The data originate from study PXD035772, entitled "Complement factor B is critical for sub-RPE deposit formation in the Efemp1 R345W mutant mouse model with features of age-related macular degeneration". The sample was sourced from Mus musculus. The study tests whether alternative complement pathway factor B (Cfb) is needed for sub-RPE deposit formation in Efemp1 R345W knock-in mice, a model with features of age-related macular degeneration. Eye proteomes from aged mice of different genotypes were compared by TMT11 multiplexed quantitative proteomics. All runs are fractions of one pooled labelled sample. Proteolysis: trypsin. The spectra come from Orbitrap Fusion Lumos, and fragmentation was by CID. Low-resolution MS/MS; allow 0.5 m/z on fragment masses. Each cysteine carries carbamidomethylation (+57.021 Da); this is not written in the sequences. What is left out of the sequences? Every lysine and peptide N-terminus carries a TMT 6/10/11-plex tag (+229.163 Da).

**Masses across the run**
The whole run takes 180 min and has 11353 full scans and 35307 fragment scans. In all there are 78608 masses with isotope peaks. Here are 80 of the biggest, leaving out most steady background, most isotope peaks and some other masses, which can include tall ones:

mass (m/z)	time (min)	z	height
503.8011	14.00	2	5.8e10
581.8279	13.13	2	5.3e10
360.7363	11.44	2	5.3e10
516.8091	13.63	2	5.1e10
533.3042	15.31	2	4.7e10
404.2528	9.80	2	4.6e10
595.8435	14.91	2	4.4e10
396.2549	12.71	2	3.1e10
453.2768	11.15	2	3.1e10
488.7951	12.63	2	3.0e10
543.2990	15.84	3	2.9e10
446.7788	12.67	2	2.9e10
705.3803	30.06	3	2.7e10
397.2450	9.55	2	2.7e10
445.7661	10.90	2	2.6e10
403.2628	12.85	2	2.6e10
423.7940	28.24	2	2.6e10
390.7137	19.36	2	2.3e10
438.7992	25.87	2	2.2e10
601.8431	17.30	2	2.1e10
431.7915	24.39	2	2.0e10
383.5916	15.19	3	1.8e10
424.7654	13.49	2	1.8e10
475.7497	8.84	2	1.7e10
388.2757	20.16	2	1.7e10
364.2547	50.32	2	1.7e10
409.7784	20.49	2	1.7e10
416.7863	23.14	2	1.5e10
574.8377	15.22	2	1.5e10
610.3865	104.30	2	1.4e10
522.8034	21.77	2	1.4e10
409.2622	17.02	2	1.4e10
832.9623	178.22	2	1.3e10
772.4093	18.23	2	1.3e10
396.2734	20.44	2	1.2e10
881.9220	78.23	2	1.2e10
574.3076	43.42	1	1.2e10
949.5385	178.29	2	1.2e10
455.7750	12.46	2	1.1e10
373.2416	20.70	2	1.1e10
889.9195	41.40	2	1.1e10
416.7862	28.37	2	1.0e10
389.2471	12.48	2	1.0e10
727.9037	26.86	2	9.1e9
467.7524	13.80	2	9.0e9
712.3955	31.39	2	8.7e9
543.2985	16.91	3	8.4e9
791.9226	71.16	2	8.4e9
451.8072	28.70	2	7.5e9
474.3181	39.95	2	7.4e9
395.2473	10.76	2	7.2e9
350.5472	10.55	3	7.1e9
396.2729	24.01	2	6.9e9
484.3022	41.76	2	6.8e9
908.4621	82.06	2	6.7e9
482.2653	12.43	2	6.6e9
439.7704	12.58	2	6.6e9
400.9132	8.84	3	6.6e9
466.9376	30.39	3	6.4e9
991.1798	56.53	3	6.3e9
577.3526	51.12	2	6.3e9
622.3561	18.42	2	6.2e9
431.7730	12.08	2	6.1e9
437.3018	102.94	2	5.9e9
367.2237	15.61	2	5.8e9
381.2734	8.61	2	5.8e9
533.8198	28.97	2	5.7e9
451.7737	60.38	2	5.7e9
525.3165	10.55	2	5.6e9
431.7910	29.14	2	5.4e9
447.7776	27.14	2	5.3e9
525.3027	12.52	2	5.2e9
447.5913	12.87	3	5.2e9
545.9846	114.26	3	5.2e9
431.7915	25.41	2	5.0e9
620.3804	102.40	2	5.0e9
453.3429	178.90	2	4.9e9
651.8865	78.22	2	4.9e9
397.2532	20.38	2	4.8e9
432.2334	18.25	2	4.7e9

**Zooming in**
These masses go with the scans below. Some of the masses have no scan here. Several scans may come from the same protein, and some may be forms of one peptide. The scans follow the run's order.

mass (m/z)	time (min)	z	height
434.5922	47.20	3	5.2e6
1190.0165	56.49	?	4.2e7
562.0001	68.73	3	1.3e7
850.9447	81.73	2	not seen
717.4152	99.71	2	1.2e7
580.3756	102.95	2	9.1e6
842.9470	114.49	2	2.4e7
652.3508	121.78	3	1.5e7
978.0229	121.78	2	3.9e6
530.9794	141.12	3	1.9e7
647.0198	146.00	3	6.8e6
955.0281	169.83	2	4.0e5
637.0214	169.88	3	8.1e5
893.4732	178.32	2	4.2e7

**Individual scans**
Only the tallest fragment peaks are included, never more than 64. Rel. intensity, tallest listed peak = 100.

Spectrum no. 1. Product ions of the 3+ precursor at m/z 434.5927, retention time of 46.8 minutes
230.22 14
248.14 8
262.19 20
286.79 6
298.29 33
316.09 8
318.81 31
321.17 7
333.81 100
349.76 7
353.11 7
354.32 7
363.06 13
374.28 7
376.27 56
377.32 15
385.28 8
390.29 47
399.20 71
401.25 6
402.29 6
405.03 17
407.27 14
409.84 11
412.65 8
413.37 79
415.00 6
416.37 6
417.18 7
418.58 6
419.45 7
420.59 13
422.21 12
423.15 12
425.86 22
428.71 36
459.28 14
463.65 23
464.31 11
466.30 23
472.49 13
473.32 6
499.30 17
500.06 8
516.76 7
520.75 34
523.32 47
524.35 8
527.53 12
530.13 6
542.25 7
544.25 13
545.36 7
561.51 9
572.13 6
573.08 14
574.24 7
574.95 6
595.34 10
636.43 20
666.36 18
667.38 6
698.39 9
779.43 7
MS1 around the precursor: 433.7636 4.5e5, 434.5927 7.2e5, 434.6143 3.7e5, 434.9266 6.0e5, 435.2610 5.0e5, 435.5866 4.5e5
Putative peptide: VHEALM(ox)K
Conf.: secure, 98%
Source protein: Sodium-driven chloride bicarbonate exchanger (Slc4a10, Q5DTL9)
Fragment ions:
230.22 14 ?
248.14 8 ?
262.19 20 y(2)++
286.79 6 ?
298.29 33 b(3)++
316.09 8 ?
318.81 31 y(3)++
321.17 7 ?
333.81 100 b(4)++
349.76 7 ?
353.11 7 ?
354.32 7 y(4)++
363.06 13 ?
374.28 7 ?
376.27 56 y(1)
377.32 15 y(1) isotope
385.28 8 ?
390.29 47 b(5)++
399.20 71 ?
401.25 6 ?
402.29 6 ?
405.03 17 ?
407.27 14 ?
409.84 11 y(5)-H2O++
412.65 8 ?
413.37 79 ?
415.00 6 ?
416.37 6 ?
417.18 7 ?
418.58 6 ?
419.45 7 ?
420.59 13 ?
422.21 12 ?
423.15 12 ?
425.86 22 ?
428.71 36 precursor-H2O+++
459.28 14 ?
463.65 23 b(6)++
464.31 11 ?
466.30 23 b(2)
472.49 13 ?
473.32 6 ?
499.30 17 ?
500.06 8 ?
516.76 7 ?
520.75 34 ?
523.32 47 y(2)
524.35 8 y(2) isotope
527.53 12 ?
530.13 6 ?
542.25 7 ?
544.25 13 ?
545.36 7 ?
561.51 9 ?
572.13 6 ?
573.08 14 ?
574.24 7 ?
574.95 6 ?
595.34 10 b(3)
636.43 20 y(3)
666.36 18 b(4)
667.38 6 b(4) isotope
698.39 9 ?
779.43 7 b(5)

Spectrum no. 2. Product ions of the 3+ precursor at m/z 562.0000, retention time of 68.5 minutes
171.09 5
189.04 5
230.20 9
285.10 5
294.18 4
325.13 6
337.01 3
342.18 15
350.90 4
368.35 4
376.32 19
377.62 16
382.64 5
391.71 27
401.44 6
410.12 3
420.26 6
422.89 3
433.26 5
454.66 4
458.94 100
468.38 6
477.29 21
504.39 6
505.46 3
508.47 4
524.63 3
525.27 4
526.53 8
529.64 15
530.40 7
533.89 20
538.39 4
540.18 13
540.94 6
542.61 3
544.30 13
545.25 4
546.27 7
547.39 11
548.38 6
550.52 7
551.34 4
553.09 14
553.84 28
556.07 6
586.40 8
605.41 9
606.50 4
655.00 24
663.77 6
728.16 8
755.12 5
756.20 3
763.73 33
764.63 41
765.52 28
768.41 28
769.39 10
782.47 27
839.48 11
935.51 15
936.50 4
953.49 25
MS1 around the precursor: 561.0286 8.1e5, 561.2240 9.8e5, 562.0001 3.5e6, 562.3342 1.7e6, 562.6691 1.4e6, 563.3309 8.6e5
Putative peptide: KITDYGGDK
Conf.: probable, 90%
Source protein: U5 small nuclear ribonucleoprotein 200 kDa helicase (Snrnp200, Q6P4T2)
Fragment ions:
171.09 5 ?
189.04 5 ?
230.20 9 ?
285.10 5 ?
294.18 4 ?
325.13 6 ?
337.01 3 ?
342.18 15 ?
350.90 4 ?
368.35 4 ?
376.32 19 y(1)
377.62 16 ?
382.64 5 ?
391.71 27 ?
401.44 6 ?
410.12 3 ?
420.26 6 ?
422.89 3 ?
433.26 5 ?
454.66 4 ?
458.94 100 b(4)++
468.38 6 ?
477.29 21 ?
504.39 6 ?
505.46 3 ?
508.47 4 ?
524.63 3 ?
525.27 4 ?
526.53 8 ?
529.64 15 ?
530.40 7 ?
533.89 20 ?
538.39 4 ?
540.18 13 b(5)++ or y(8)-H2O++
540.94 6 ?
542.61 3 ?
544.30 13 ?
545.25 4 ?
546.27 7 ?
547.39 11 ?
548.38 6 ?
550.52 7 ?
551.34 4 ?
553.09 14 ?
553.84 28 ?
556.07 6 ?
586.40 8 ?
605.41 9 y(4)
606.50 4 y(4) isotope
655.00 24 b(8)++
663.77 6 ?
728.16 8 ?
755.12 5 ?
756.20 3 ?
763.73 33 ?
764.63 41 ?
765.52 28 ?
768.41 28 y(5)
769.39 10 y(5) isotope
782.47 27 ?
839.48 11 ?
935.51 15 ?
936.50 4 ?
953.49 25 ?

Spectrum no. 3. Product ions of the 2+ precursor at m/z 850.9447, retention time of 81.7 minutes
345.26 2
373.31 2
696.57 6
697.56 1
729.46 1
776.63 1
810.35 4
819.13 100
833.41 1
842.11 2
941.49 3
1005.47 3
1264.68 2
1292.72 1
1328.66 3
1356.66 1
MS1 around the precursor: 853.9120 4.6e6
Putative peptide: DQGAQM(ox)EPLLPTR
Conf.: probable, 90%
Source protein: Sodium-driven chloride bicarbonate exchanger (Slc4a10, Q5DTL9)
Fragment ions:
345.26 2 b(1)
373.31 2 y(3)
696.57 6 y(6)
697.56 1 y(6) isotope
729.46 1 b(5)
776.63 1 ?
810.35 4 ?
819.13 100 ?
833.41 1 ?
842.11 2 ?
941.49 3 ?
1005.47 3 b(7)
1264.68 2 ?
1292.72 1 ?
1328.66 3 b(10)
1356.66 1 ?

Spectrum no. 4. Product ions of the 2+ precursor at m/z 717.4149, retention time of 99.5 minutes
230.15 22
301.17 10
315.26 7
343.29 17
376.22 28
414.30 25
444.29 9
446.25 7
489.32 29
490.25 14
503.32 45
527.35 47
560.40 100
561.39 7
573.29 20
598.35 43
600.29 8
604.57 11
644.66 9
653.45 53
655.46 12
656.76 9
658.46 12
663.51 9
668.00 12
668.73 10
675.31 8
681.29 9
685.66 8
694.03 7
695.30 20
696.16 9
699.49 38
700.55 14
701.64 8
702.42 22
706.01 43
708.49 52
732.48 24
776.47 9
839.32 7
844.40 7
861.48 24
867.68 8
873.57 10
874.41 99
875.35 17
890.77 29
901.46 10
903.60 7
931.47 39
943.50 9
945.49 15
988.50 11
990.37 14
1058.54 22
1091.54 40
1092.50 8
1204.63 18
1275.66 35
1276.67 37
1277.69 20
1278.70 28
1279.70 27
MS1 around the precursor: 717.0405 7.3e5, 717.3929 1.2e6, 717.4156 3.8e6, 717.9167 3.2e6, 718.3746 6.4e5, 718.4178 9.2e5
Putative peptide: LTEEGDALK
Conf.: secure, 99%
Source protein: A-kinase anchor protein 12 (Akap12, Q9WTQ5)
Fragment ions:
230.15 22 ?
301.17 10 ?
315.26 7 a(1)
343.29 17 b(1)
376.22 28 y(1)
414.30 25 ?
444.29 9 b(2)
446.25 7 ?
489.32 29 y(2)
490.25 14 ?
503.32 45 ?
527.35 47 ?
560.40 100 y(3)
561.39 7 y(3) isotope
573.29 20 b(3)
598.35 43 ?
600.29 8 ?
604.57 11 ?
644.66 9 ?
653.45 53 ?
655.46 12 ?
656.76 9 ?
658.46 12 ?
663.51 9 ?
668.00 12 ?
668.73 10 ?
675.31 8 y(4)
681.29 9 ?
685.66 8 ?
694.03 7 ?
695.30 20 ?
696.16 9 ?
699.49 38 ?
700.55 14 ?
701.64 8 ?
702.42 22 b(4)
706.01 43 ?
708.49 52 precursor-H2O++
732.48 24 y(5)
776.47 9 ?
839.32 7 ?
844.40 7 y(6)-NH3
861.48 24 y(6)
867.68 8 ?
873.57 10 ?
874.41 99 b(6)
875.35 17 b(6) isotope
890.77 29 ?
901.46 10 ?
903.60 7 ?
931.47 39 ?
943.50 9 ?
945.49 15 b(7)
988.50 11 ?
990.37 14 y(7)
1058.54 22 b(8)
1091.54 40 y(8)
1092.50 8 y(8) isotope
1204.63 18 ?
1275.66 35 ?
1276.67 37 ?
1277.69 20 ?
1278.70 28 ?
1279.70 27 ?

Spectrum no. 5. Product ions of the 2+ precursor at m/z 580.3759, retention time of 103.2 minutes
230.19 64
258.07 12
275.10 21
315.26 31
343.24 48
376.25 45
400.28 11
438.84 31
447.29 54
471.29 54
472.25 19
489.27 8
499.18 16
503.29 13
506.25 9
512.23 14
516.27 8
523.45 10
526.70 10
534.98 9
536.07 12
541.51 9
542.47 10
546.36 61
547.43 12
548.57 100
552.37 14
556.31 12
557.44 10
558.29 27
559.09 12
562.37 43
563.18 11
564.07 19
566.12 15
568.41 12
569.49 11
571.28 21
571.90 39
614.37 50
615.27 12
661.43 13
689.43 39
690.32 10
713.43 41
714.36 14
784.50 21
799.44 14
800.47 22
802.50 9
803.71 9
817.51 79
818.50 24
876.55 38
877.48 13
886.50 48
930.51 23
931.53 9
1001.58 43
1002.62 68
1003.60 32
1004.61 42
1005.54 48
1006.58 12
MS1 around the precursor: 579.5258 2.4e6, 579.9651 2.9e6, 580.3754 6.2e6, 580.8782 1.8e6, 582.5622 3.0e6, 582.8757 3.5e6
Putative peptide: LGVDIGK
Conf.: uncertain, 50%
Could also be: LPTATAK, outside chance, 5%
Source protein: ADP/ATP translocase 4 (Slc25a31, Q3V132), if the peptide is right
Fragment ions (top candidate):
230.19 64 ?
258.07 12 ?
275.10 21 ?
315.26 31 a(1)
343.24 48 b(1)
376.25 45 y(1)
400.28 11 b(2)
438.84 31 ?
447.29 54 ?
471.29 54 a(3)
472.25 19 ?
489.27 8 ?
499.18 16 b(3)
503.29 13 ?
506.25 9 ?
512.23 14 ?
516.27 8 ?
523.45 10 ?
526.70 10 ?
534.98 9 ?
536.07 12 ?
541.51 9 ?
542.47 10 ?
546.36 61 y(3)
547.43 12 y(3) isotope
548.57 100 ?
552.37 14 ?
556.31 12 ?
557.44 10 ?
558.29 27 ?
559.09 12 ?
562.37 43 ?
563.18 11 ?
564.07 19 ?
566.12 15 ?
568.41 12 ?
569.49 11 ?
571.28 21 precursor-H2O++
571.90 39 ?
614.37 50 b(4)
615.27 12 b(4) isotope
661.43 13 y(4)
689.43 39 ?
690.32 10 ?
713.43 41 ?
714.36 14 ?
784.50 21 b(6)
799.44 14 y(6)-H2O
800.47 22 y(6)-NH3
802.50 9 ?
803.71 9 ?
817.51 79 y(6)
818.50 24 y(6) isotope
876.55 38 ?
877.48 13 ?
886.50 48 ?
930.51 23 ?
931.53 9 ?
1001.58 43 ?
1002.62 68 ?
1003.60 32 ?
1004.61 42 ?
1005.54 48 ?
1006.58 12 ?

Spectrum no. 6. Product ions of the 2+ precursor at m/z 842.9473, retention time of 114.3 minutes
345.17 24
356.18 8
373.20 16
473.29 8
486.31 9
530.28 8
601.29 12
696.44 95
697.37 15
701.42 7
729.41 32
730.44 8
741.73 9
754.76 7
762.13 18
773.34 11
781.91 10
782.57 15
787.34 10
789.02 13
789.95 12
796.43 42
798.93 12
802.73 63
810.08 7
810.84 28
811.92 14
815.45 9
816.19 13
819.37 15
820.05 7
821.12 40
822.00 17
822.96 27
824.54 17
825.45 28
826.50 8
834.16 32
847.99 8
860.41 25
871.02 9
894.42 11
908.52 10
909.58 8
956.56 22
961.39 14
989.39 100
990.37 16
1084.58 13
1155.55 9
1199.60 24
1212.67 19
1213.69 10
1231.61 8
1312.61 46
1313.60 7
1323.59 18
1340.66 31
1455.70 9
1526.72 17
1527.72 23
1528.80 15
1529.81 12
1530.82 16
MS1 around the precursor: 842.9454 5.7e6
Against scan 3, the neutral mass is about 15.99 Da lighter. Shared peaks include scan 3's b(1), b(5), y(3) and y(6). Shifted by that mass: that scan's b(7) to 989.39, b(10) to 1312.61.
Putative peptide: DQGAQMEPLLPTR
Conf.: secure, 99%
Source protein: Sodium-driven chloride bicarbonate exchanger (Slc4a10, Q5DTL9)
Fragment ions:
345.17 24 b(1)
356.18 8 y(3)-NH3
373.20 16 y(3)
473.29 8 b(2)
486.31 9 y(4)
530.28 8 b(3)
601.29 12 b(4)
696.44 95 y(6)
697.37 15 y(6) isotope
701.42 7 a(5)
729.41 32 b(5)
730.44 8 b(5) isotope
741.73 9 ?
754.76 7 ?
762.13 18 ?
773.34 11 ?
781.91 10 ?
782.57 15 ?
787.34 10 ?
789.02 13 ?
789.95 12 ?
796.43 42 ?
798.93 12 ?
802.73 63 ?
810.08 7 ?
810.84 28 ?
811.92 14 ?
815.45 9 ?
816.19 13 ?
819.37 15 ?
820.05 7 ?
821.12 40 ?
822.00 17 ?
822.96 27 ?
824.54 17 ?
825.45 28 y(7)
826.50 8 y(7) isotope
834.16 32 precursor-H2O++
847.99 8 ?
860.41 25 b(6)
871.02 9 ?
894.42 11 ?
908.52 10 ?
909.58 8 ?
956.56 22 y(8)
961.39 14 ?
989.39 100 b(7)
990.37 16 b(7) isotope
1084.58 13 y(9)
1155.55 9 y(10)
1199.60 24 b(9)
1212.67 19 y(11)
1213.69 10 y(11) isotope
1231.61 8 ?
1312.61 46 b(10)
1313.60 7 b(10) isotope
1323.59 18 ?
1340.66 31 y(12)
1455.70 9 ?
1526.72 17 ?
1527.72 23 ?
1528.80 15 ?
1529.81 12 ?
1530.82 16 ?

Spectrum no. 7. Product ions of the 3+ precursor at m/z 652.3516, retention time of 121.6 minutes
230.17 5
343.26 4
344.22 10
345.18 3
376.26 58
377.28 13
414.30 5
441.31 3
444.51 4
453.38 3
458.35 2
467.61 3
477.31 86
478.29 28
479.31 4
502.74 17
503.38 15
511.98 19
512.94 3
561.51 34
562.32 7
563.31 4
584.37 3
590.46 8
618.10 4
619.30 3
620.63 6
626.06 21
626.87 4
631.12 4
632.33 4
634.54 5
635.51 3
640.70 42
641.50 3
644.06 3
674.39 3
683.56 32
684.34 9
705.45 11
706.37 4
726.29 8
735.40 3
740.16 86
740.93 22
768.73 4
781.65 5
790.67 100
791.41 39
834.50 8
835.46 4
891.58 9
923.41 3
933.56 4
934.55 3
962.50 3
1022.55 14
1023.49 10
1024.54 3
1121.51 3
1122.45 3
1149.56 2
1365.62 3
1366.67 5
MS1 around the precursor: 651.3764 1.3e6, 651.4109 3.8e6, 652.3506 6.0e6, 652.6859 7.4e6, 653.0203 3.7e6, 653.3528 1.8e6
Putative peptide: EM(ox)AASSTVVEDITK
Conf.: secure, 99%
Source protein: A-kinase anchor protein 12 (Akap12, Q9WTQ5)
Fragment ions:
230.17 5 ?
343.26 4 ?
344.22 10 ?
345.18 3 ?
376.26 58 y(1)
377.28 13 y(1) isotope
414.30 5 ?
441.31 3 ?
444.51 4 ?
453.38 3 b(7)-H2O++
458.35 2 ?
467.61 3 ?
477.31 86 y(2)
478.29 28 ?
479.31 4 ?
502.74 17 b(8)-H2O++
503.38 15 ?
511.98 19 b(8)++
512.94 3 ?
561.51 34 b(9)++
562.32 7 ?
563.31 4 ?
584.37 3 ?
590.46 8 y(3)
618.10 4 ?
619.30 3 ?
620.63 6 ?
626.06 21 b(10)++
626.87 4 ?
631.12 4 ?
632.33 4 ?
634.54 5 ?
635.51 3 ?
640.70 42 ?
641.50 3 ?
644.06 3 ?
674.39 3 b(11)-H2O++
683.56 32 b(11)++
684.34 9 ?
705.45 11 y(4)
706.37 4 y(4) isotope
726.29 8 ?
735.40 3 b(5)
740.16 86 b(12)++
740.93 22 ?
768.73 4 ?
781.65 5 ?
790.67 100 b(13)++
791.41 39 ?
834.50 8 y(5)
835.46 4 y(5) isotope
891.58 9 ?
923.41 3 b(7)
933.56 4 y(6)
934.55 3 y(6) isotope
962.50 3 ?
1022.55 14 b(8)
1023.49 10 b(8) isotope
1024.54 3 ?
1121.51 3 b(9)
1122.45 3 ?
1149.56 2 ?
1365.62 3 b(11)
1366.67 5 ?

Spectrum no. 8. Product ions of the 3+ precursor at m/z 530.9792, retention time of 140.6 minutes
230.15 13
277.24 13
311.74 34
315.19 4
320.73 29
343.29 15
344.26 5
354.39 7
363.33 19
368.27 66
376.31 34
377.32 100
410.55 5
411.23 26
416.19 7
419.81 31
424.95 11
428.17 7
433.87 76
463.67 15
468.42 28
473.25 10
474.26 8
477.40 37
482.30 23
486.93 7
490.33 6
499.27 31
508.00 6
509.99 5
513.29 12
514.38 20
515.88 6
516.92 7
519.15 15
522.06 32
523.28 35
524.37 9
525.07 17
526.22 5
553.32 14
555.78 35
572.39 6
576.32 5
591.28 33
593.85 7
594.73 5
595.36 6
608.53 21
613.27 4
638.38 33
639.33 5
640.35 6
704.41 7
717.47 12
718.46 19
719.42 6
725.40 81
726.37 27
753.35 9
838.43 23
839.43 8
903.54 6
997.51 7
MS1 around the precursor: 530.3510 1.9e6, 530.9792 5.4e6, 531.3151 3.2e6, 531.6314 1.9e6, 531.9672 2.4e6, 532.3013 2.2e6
Putative peptide: SVHSLISDFK
Conf.: secure, 99%
Source protein: Syntaxin-binding protein 1 (Stxbp1, O08599)
Fragment ions:
230.15 13 ?
277.24 13 b(3)++
311.74 34 ?
315.19 4 ?
320.73 29 b(4)++
343.29 15 ?
344.26 5 ?
354.39 7 ?
363.33 19 y(4)++
368.27 66 b(5)-H2O++
376.31 34 y(1)
377.32 100 b(5)++
410.55 5 ?
411.23 26 y(5)-NH3++ or y(5)-H2O++
416.19 7 b(2)
419.81 31 y(5)++
424.95 11 b(6)-H2O++
428.17 7 ?
433.87 76 b(6)++
463.67 15 ?
468.42 28 b(7)-H2O++
473.25 10 ?
474.26 8 ?
477.40 37 b(7)++
482.30 23 ?
486.93 7 ?
490.33 6 ?
499.27 31 ?
508.00 6 ?
509.99 5 ?
513.29 12 ?
514.38 20 ?
515.88 6 ?
516.92 7 ?
519.15 15 ?
522.06 32 ?
523.28 35 y(2)
524.37 9 y(2) isotope
525.07 17 precursor-H2O+++
526.22 5 ?
553.32 14 b(3)
555.78 35 ?
572.39 6 ?
576.32 5 ?
591.28 33 ?
593.85 7 ?
594.73 5 ?
595.36 6 ?
608.53 21 b(9)++
613.27 4 ?
638.38 33 y(3)
639.33 5 y(3) isotope
640.35 6 b(4)
704.41 7 ?
717.47 12 ?
718.46 19 ?
719.42 6 ?
725.40 81 y(4)
726.37 27 y(4) isotope
753.35 9 b(5)
838.43 23 y(5)
839.43 8 y(5) isotope
903.54 6 ?
997.51 7 ?

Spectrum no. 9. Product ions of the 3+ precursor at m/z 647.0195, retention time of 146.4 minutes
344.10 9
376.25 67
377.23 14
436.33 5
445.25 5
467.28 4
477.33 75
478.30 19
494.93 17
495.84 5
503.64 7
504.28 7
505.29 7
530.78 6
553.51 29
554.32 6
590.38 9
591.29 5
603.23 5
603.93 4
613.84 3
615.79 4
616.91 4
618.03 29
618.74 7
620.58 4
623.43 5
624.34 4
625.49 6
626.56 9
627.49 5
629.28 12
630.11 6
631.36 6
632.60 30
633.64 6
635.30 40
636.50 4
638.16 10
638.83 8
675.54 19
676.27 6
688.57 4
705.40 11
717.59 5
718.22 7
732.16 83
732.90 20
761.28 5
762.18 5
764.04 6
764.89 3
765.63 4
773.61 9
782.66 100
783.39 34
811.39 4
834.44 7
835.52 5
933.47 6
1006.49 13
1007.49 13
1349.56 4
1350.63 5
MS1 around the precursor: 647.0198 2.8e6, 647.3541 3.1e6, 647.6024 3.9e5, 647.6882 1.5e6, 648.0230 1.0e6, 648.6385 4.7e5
Compared with scan 7, the neutral mass is about 16.00 Da lighter. Shared peaks include scan 7's y(1), y(2), y(3), y(4), y(5) and y(6). Moved by the same mass, divided by the ion's charge: that scan's b(8) to 1006.49, b(9)++ to 553.51, b(10)++ to 618.03, b(11) to 1349.56, b(11)++ to 675.54.
Putative peptide: EMAASSTVVEDITK
Conf.: secure, 99%
Source protein: A-kinase anchor protein 12 (Akap12, Q9WTQ5)
Fragment ions:
344.10 9 ?
376.25 67 y(1)
377.23 14 y(1) isotope
436.33 5 ?
445.25 5 b(7)-H2O++
467.28 4 y(6)++
477.33 75 y(2)
478.30 19 y(2) isotope
494.93 17 b(8)-H2O++
495.84 5 ?
503.64 7 ?
504.28 7 ?
505.29 7 ?
530.78 6 ?
553.51 29 b(9)++
554.32 6 ?
590.38 9 y(3)
591.29 5 y(3) isotope
603.23 5 ?
603.93 4 ?
613.84 3 ?
615.79 4 ?
616.91 4 ?
618.03 29 b(10)++
618.74 7 ?
620.58 4 ?
623.43 5 ?
624.34 4 ?
625.49 6 ?
626.56 9 ?
627.49 5 ?
629.28 12 ?
630.11 6 ?
631.36 6 ?
632.60 30 ?
633.64 6 ?
635.30 40 ?
636.50 4 ?
638.16 10 ?
638.83 8 ?
675.54 19 b(11)++
676.27 6 ?
688.57 4 ?
705.40 11 y(4)
717.59 5 ?
718.22 7 ?
732.16 83 b(12)++
732.90 20 ?
761.28 5 ?
762.18 5 ?
764.04 6 ?
764.89 3 ?
765.63 4 ?
773.61 9 b(13)-H2O++
782.66 100 b(13)++
783.39 34 ?
811.39 4 ?
834.44 7 y(5)
835.52 5 y(5) isotope
933.47 6 y(6)
1006.49 13 b(8)
1007.49 13 ?
1349.56 4 b(11)
1350.63 5 ?

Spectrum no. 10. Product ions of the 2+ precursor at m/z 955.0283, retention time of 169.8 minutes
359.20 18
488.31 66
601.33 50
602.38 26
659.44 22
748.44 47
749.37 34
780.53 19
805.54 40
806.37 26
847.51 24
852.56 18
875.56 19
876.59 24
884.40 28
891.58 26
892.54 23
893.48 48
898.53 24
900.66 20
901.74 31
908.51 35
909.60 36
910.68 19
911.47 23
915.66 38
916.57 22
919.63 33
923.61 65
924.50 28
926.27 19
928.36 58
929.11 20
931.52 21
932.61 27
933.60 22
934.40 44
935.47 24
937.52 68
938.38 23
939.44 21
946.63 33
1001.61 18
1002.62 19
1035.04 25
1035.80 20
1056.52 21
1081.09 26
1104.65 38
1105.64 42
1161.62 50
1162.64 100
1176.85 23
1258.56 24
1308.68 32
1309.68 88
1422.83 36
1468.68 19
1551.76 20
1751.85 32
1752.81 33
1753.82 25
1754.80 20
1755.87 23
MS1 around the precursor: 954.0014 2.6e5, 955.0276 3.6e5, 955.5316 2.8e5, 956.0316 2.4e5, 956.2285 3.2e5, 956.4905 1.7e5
Putative peptide: EEIFGPVQQIM(diox)K
Conf.: probable, 90%
Source protein: Aldehyde dehydrogenase 1A1 (Aldh1a1, P24549) (or a close relative)
Fragment ions:
359.20 18 b(1)
488.31 66 b(2)
601.33 50 b(3)
602.38 26 b(3) isotope
659.44 22 ?
748.44 47 b(4)
749.37 34 ?
780.53 19 y(4)
805.54 40 b(5)
806.37 26 b(5) isotope
847.51 24 ?
852.56 18 ?
875.56 19 ?
876.59 24 ?
884.40 28 b(6)-H2O
891.58 26 y(5)-NH3
892.54 23 ?
893.48 48 ?
898.53 24 ?
900.66 20 ?
901.74 31 ?
908.51 35 y(5)
909.60 36 ?
910.68 19 ?
911.47 23 ?
915.66 38 ?
916.57 22 ?
919.63 33 ?
923.61 65 ?
924.50 28 ?
926.27 19 ?
928.36 58 ?
929.11 20 ?
931.52 21 ?
932.61 27 ?
933.60 22 ?
934.40 44 ?
935.47 24 ?
937.52 68 ?
938.38 23 ?
939.44 21 ?
946.63 33 ?
1001.61 18 b(7)
1002.62 19 ?
1035.04 25 ?
1035.80 20 ?
1056.52 21 ?
1081.09 26 ?
1104.65 38 y(7)
1105.64 42 ?
1161.62 50 y(8)
1162.64 100 ?
1176.85 23 ?
1258.56 24 ?
1308.68 32 y(9)
1309.68 88 ?
1422.83 36 ?
1468.68 19 ?
1551.76 20 ?
1751.85 32 ?
1752.81 33 ?
1753.82 25 ?
1754.80 20 ?
1755.87 23 ?

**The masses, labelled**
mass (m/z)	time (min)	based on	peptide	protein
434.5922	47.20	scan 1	VHEALM(ox)K	Slc4a10
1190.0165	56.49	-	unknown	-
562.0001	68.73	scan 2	KITDYGGDK	Snrnp200
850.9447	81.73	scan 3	DQGAQM(ox)EPLLPTR	Slc4a10
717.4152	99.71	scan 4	LTEEGDALK	Akap12
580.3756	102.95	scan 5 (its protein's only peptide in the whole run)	LGVDIGK (uncertain)	Slc25a31, if the peptide is right (rests on one peptide)
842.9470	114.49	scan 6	DQGAQMEPLLPTR	Slc4a10
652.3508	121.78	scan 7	EM(ox)AASSTVVEDITK	Akap12
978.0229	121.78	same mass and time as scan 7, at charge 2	EM(ox)AASSTVVEDITK	Akap12
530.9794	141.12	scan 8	SVHSLISDFK	Stxbp1
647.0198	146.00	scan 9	EMAASSTVVEDITK	Akap12
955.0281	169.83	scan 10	EEIFGPVQQIM(diox)K	Aldh1a1 (or a close relative)
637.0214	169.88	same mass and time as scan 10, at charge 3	EEIFGPVQQIM(diox)K	Aldh1a1 (or a close relative)
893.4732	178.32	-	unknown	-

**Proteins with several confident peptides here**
- Scans 1, 3 and 6: 2 peptides of Sodium-driven chloride bicarbonate exchanger (Slc4a10, Q5DTL9). These scans cover residues 5-17 and 213-219 of its 1118 residues.
- Scans 4, 7 and 9: 2 peptides of A-kinase anchor protein 12 (Akap12, Q9WTQ5). These scans cover residues 105-118 and 1653-1661 of its 1684 residues.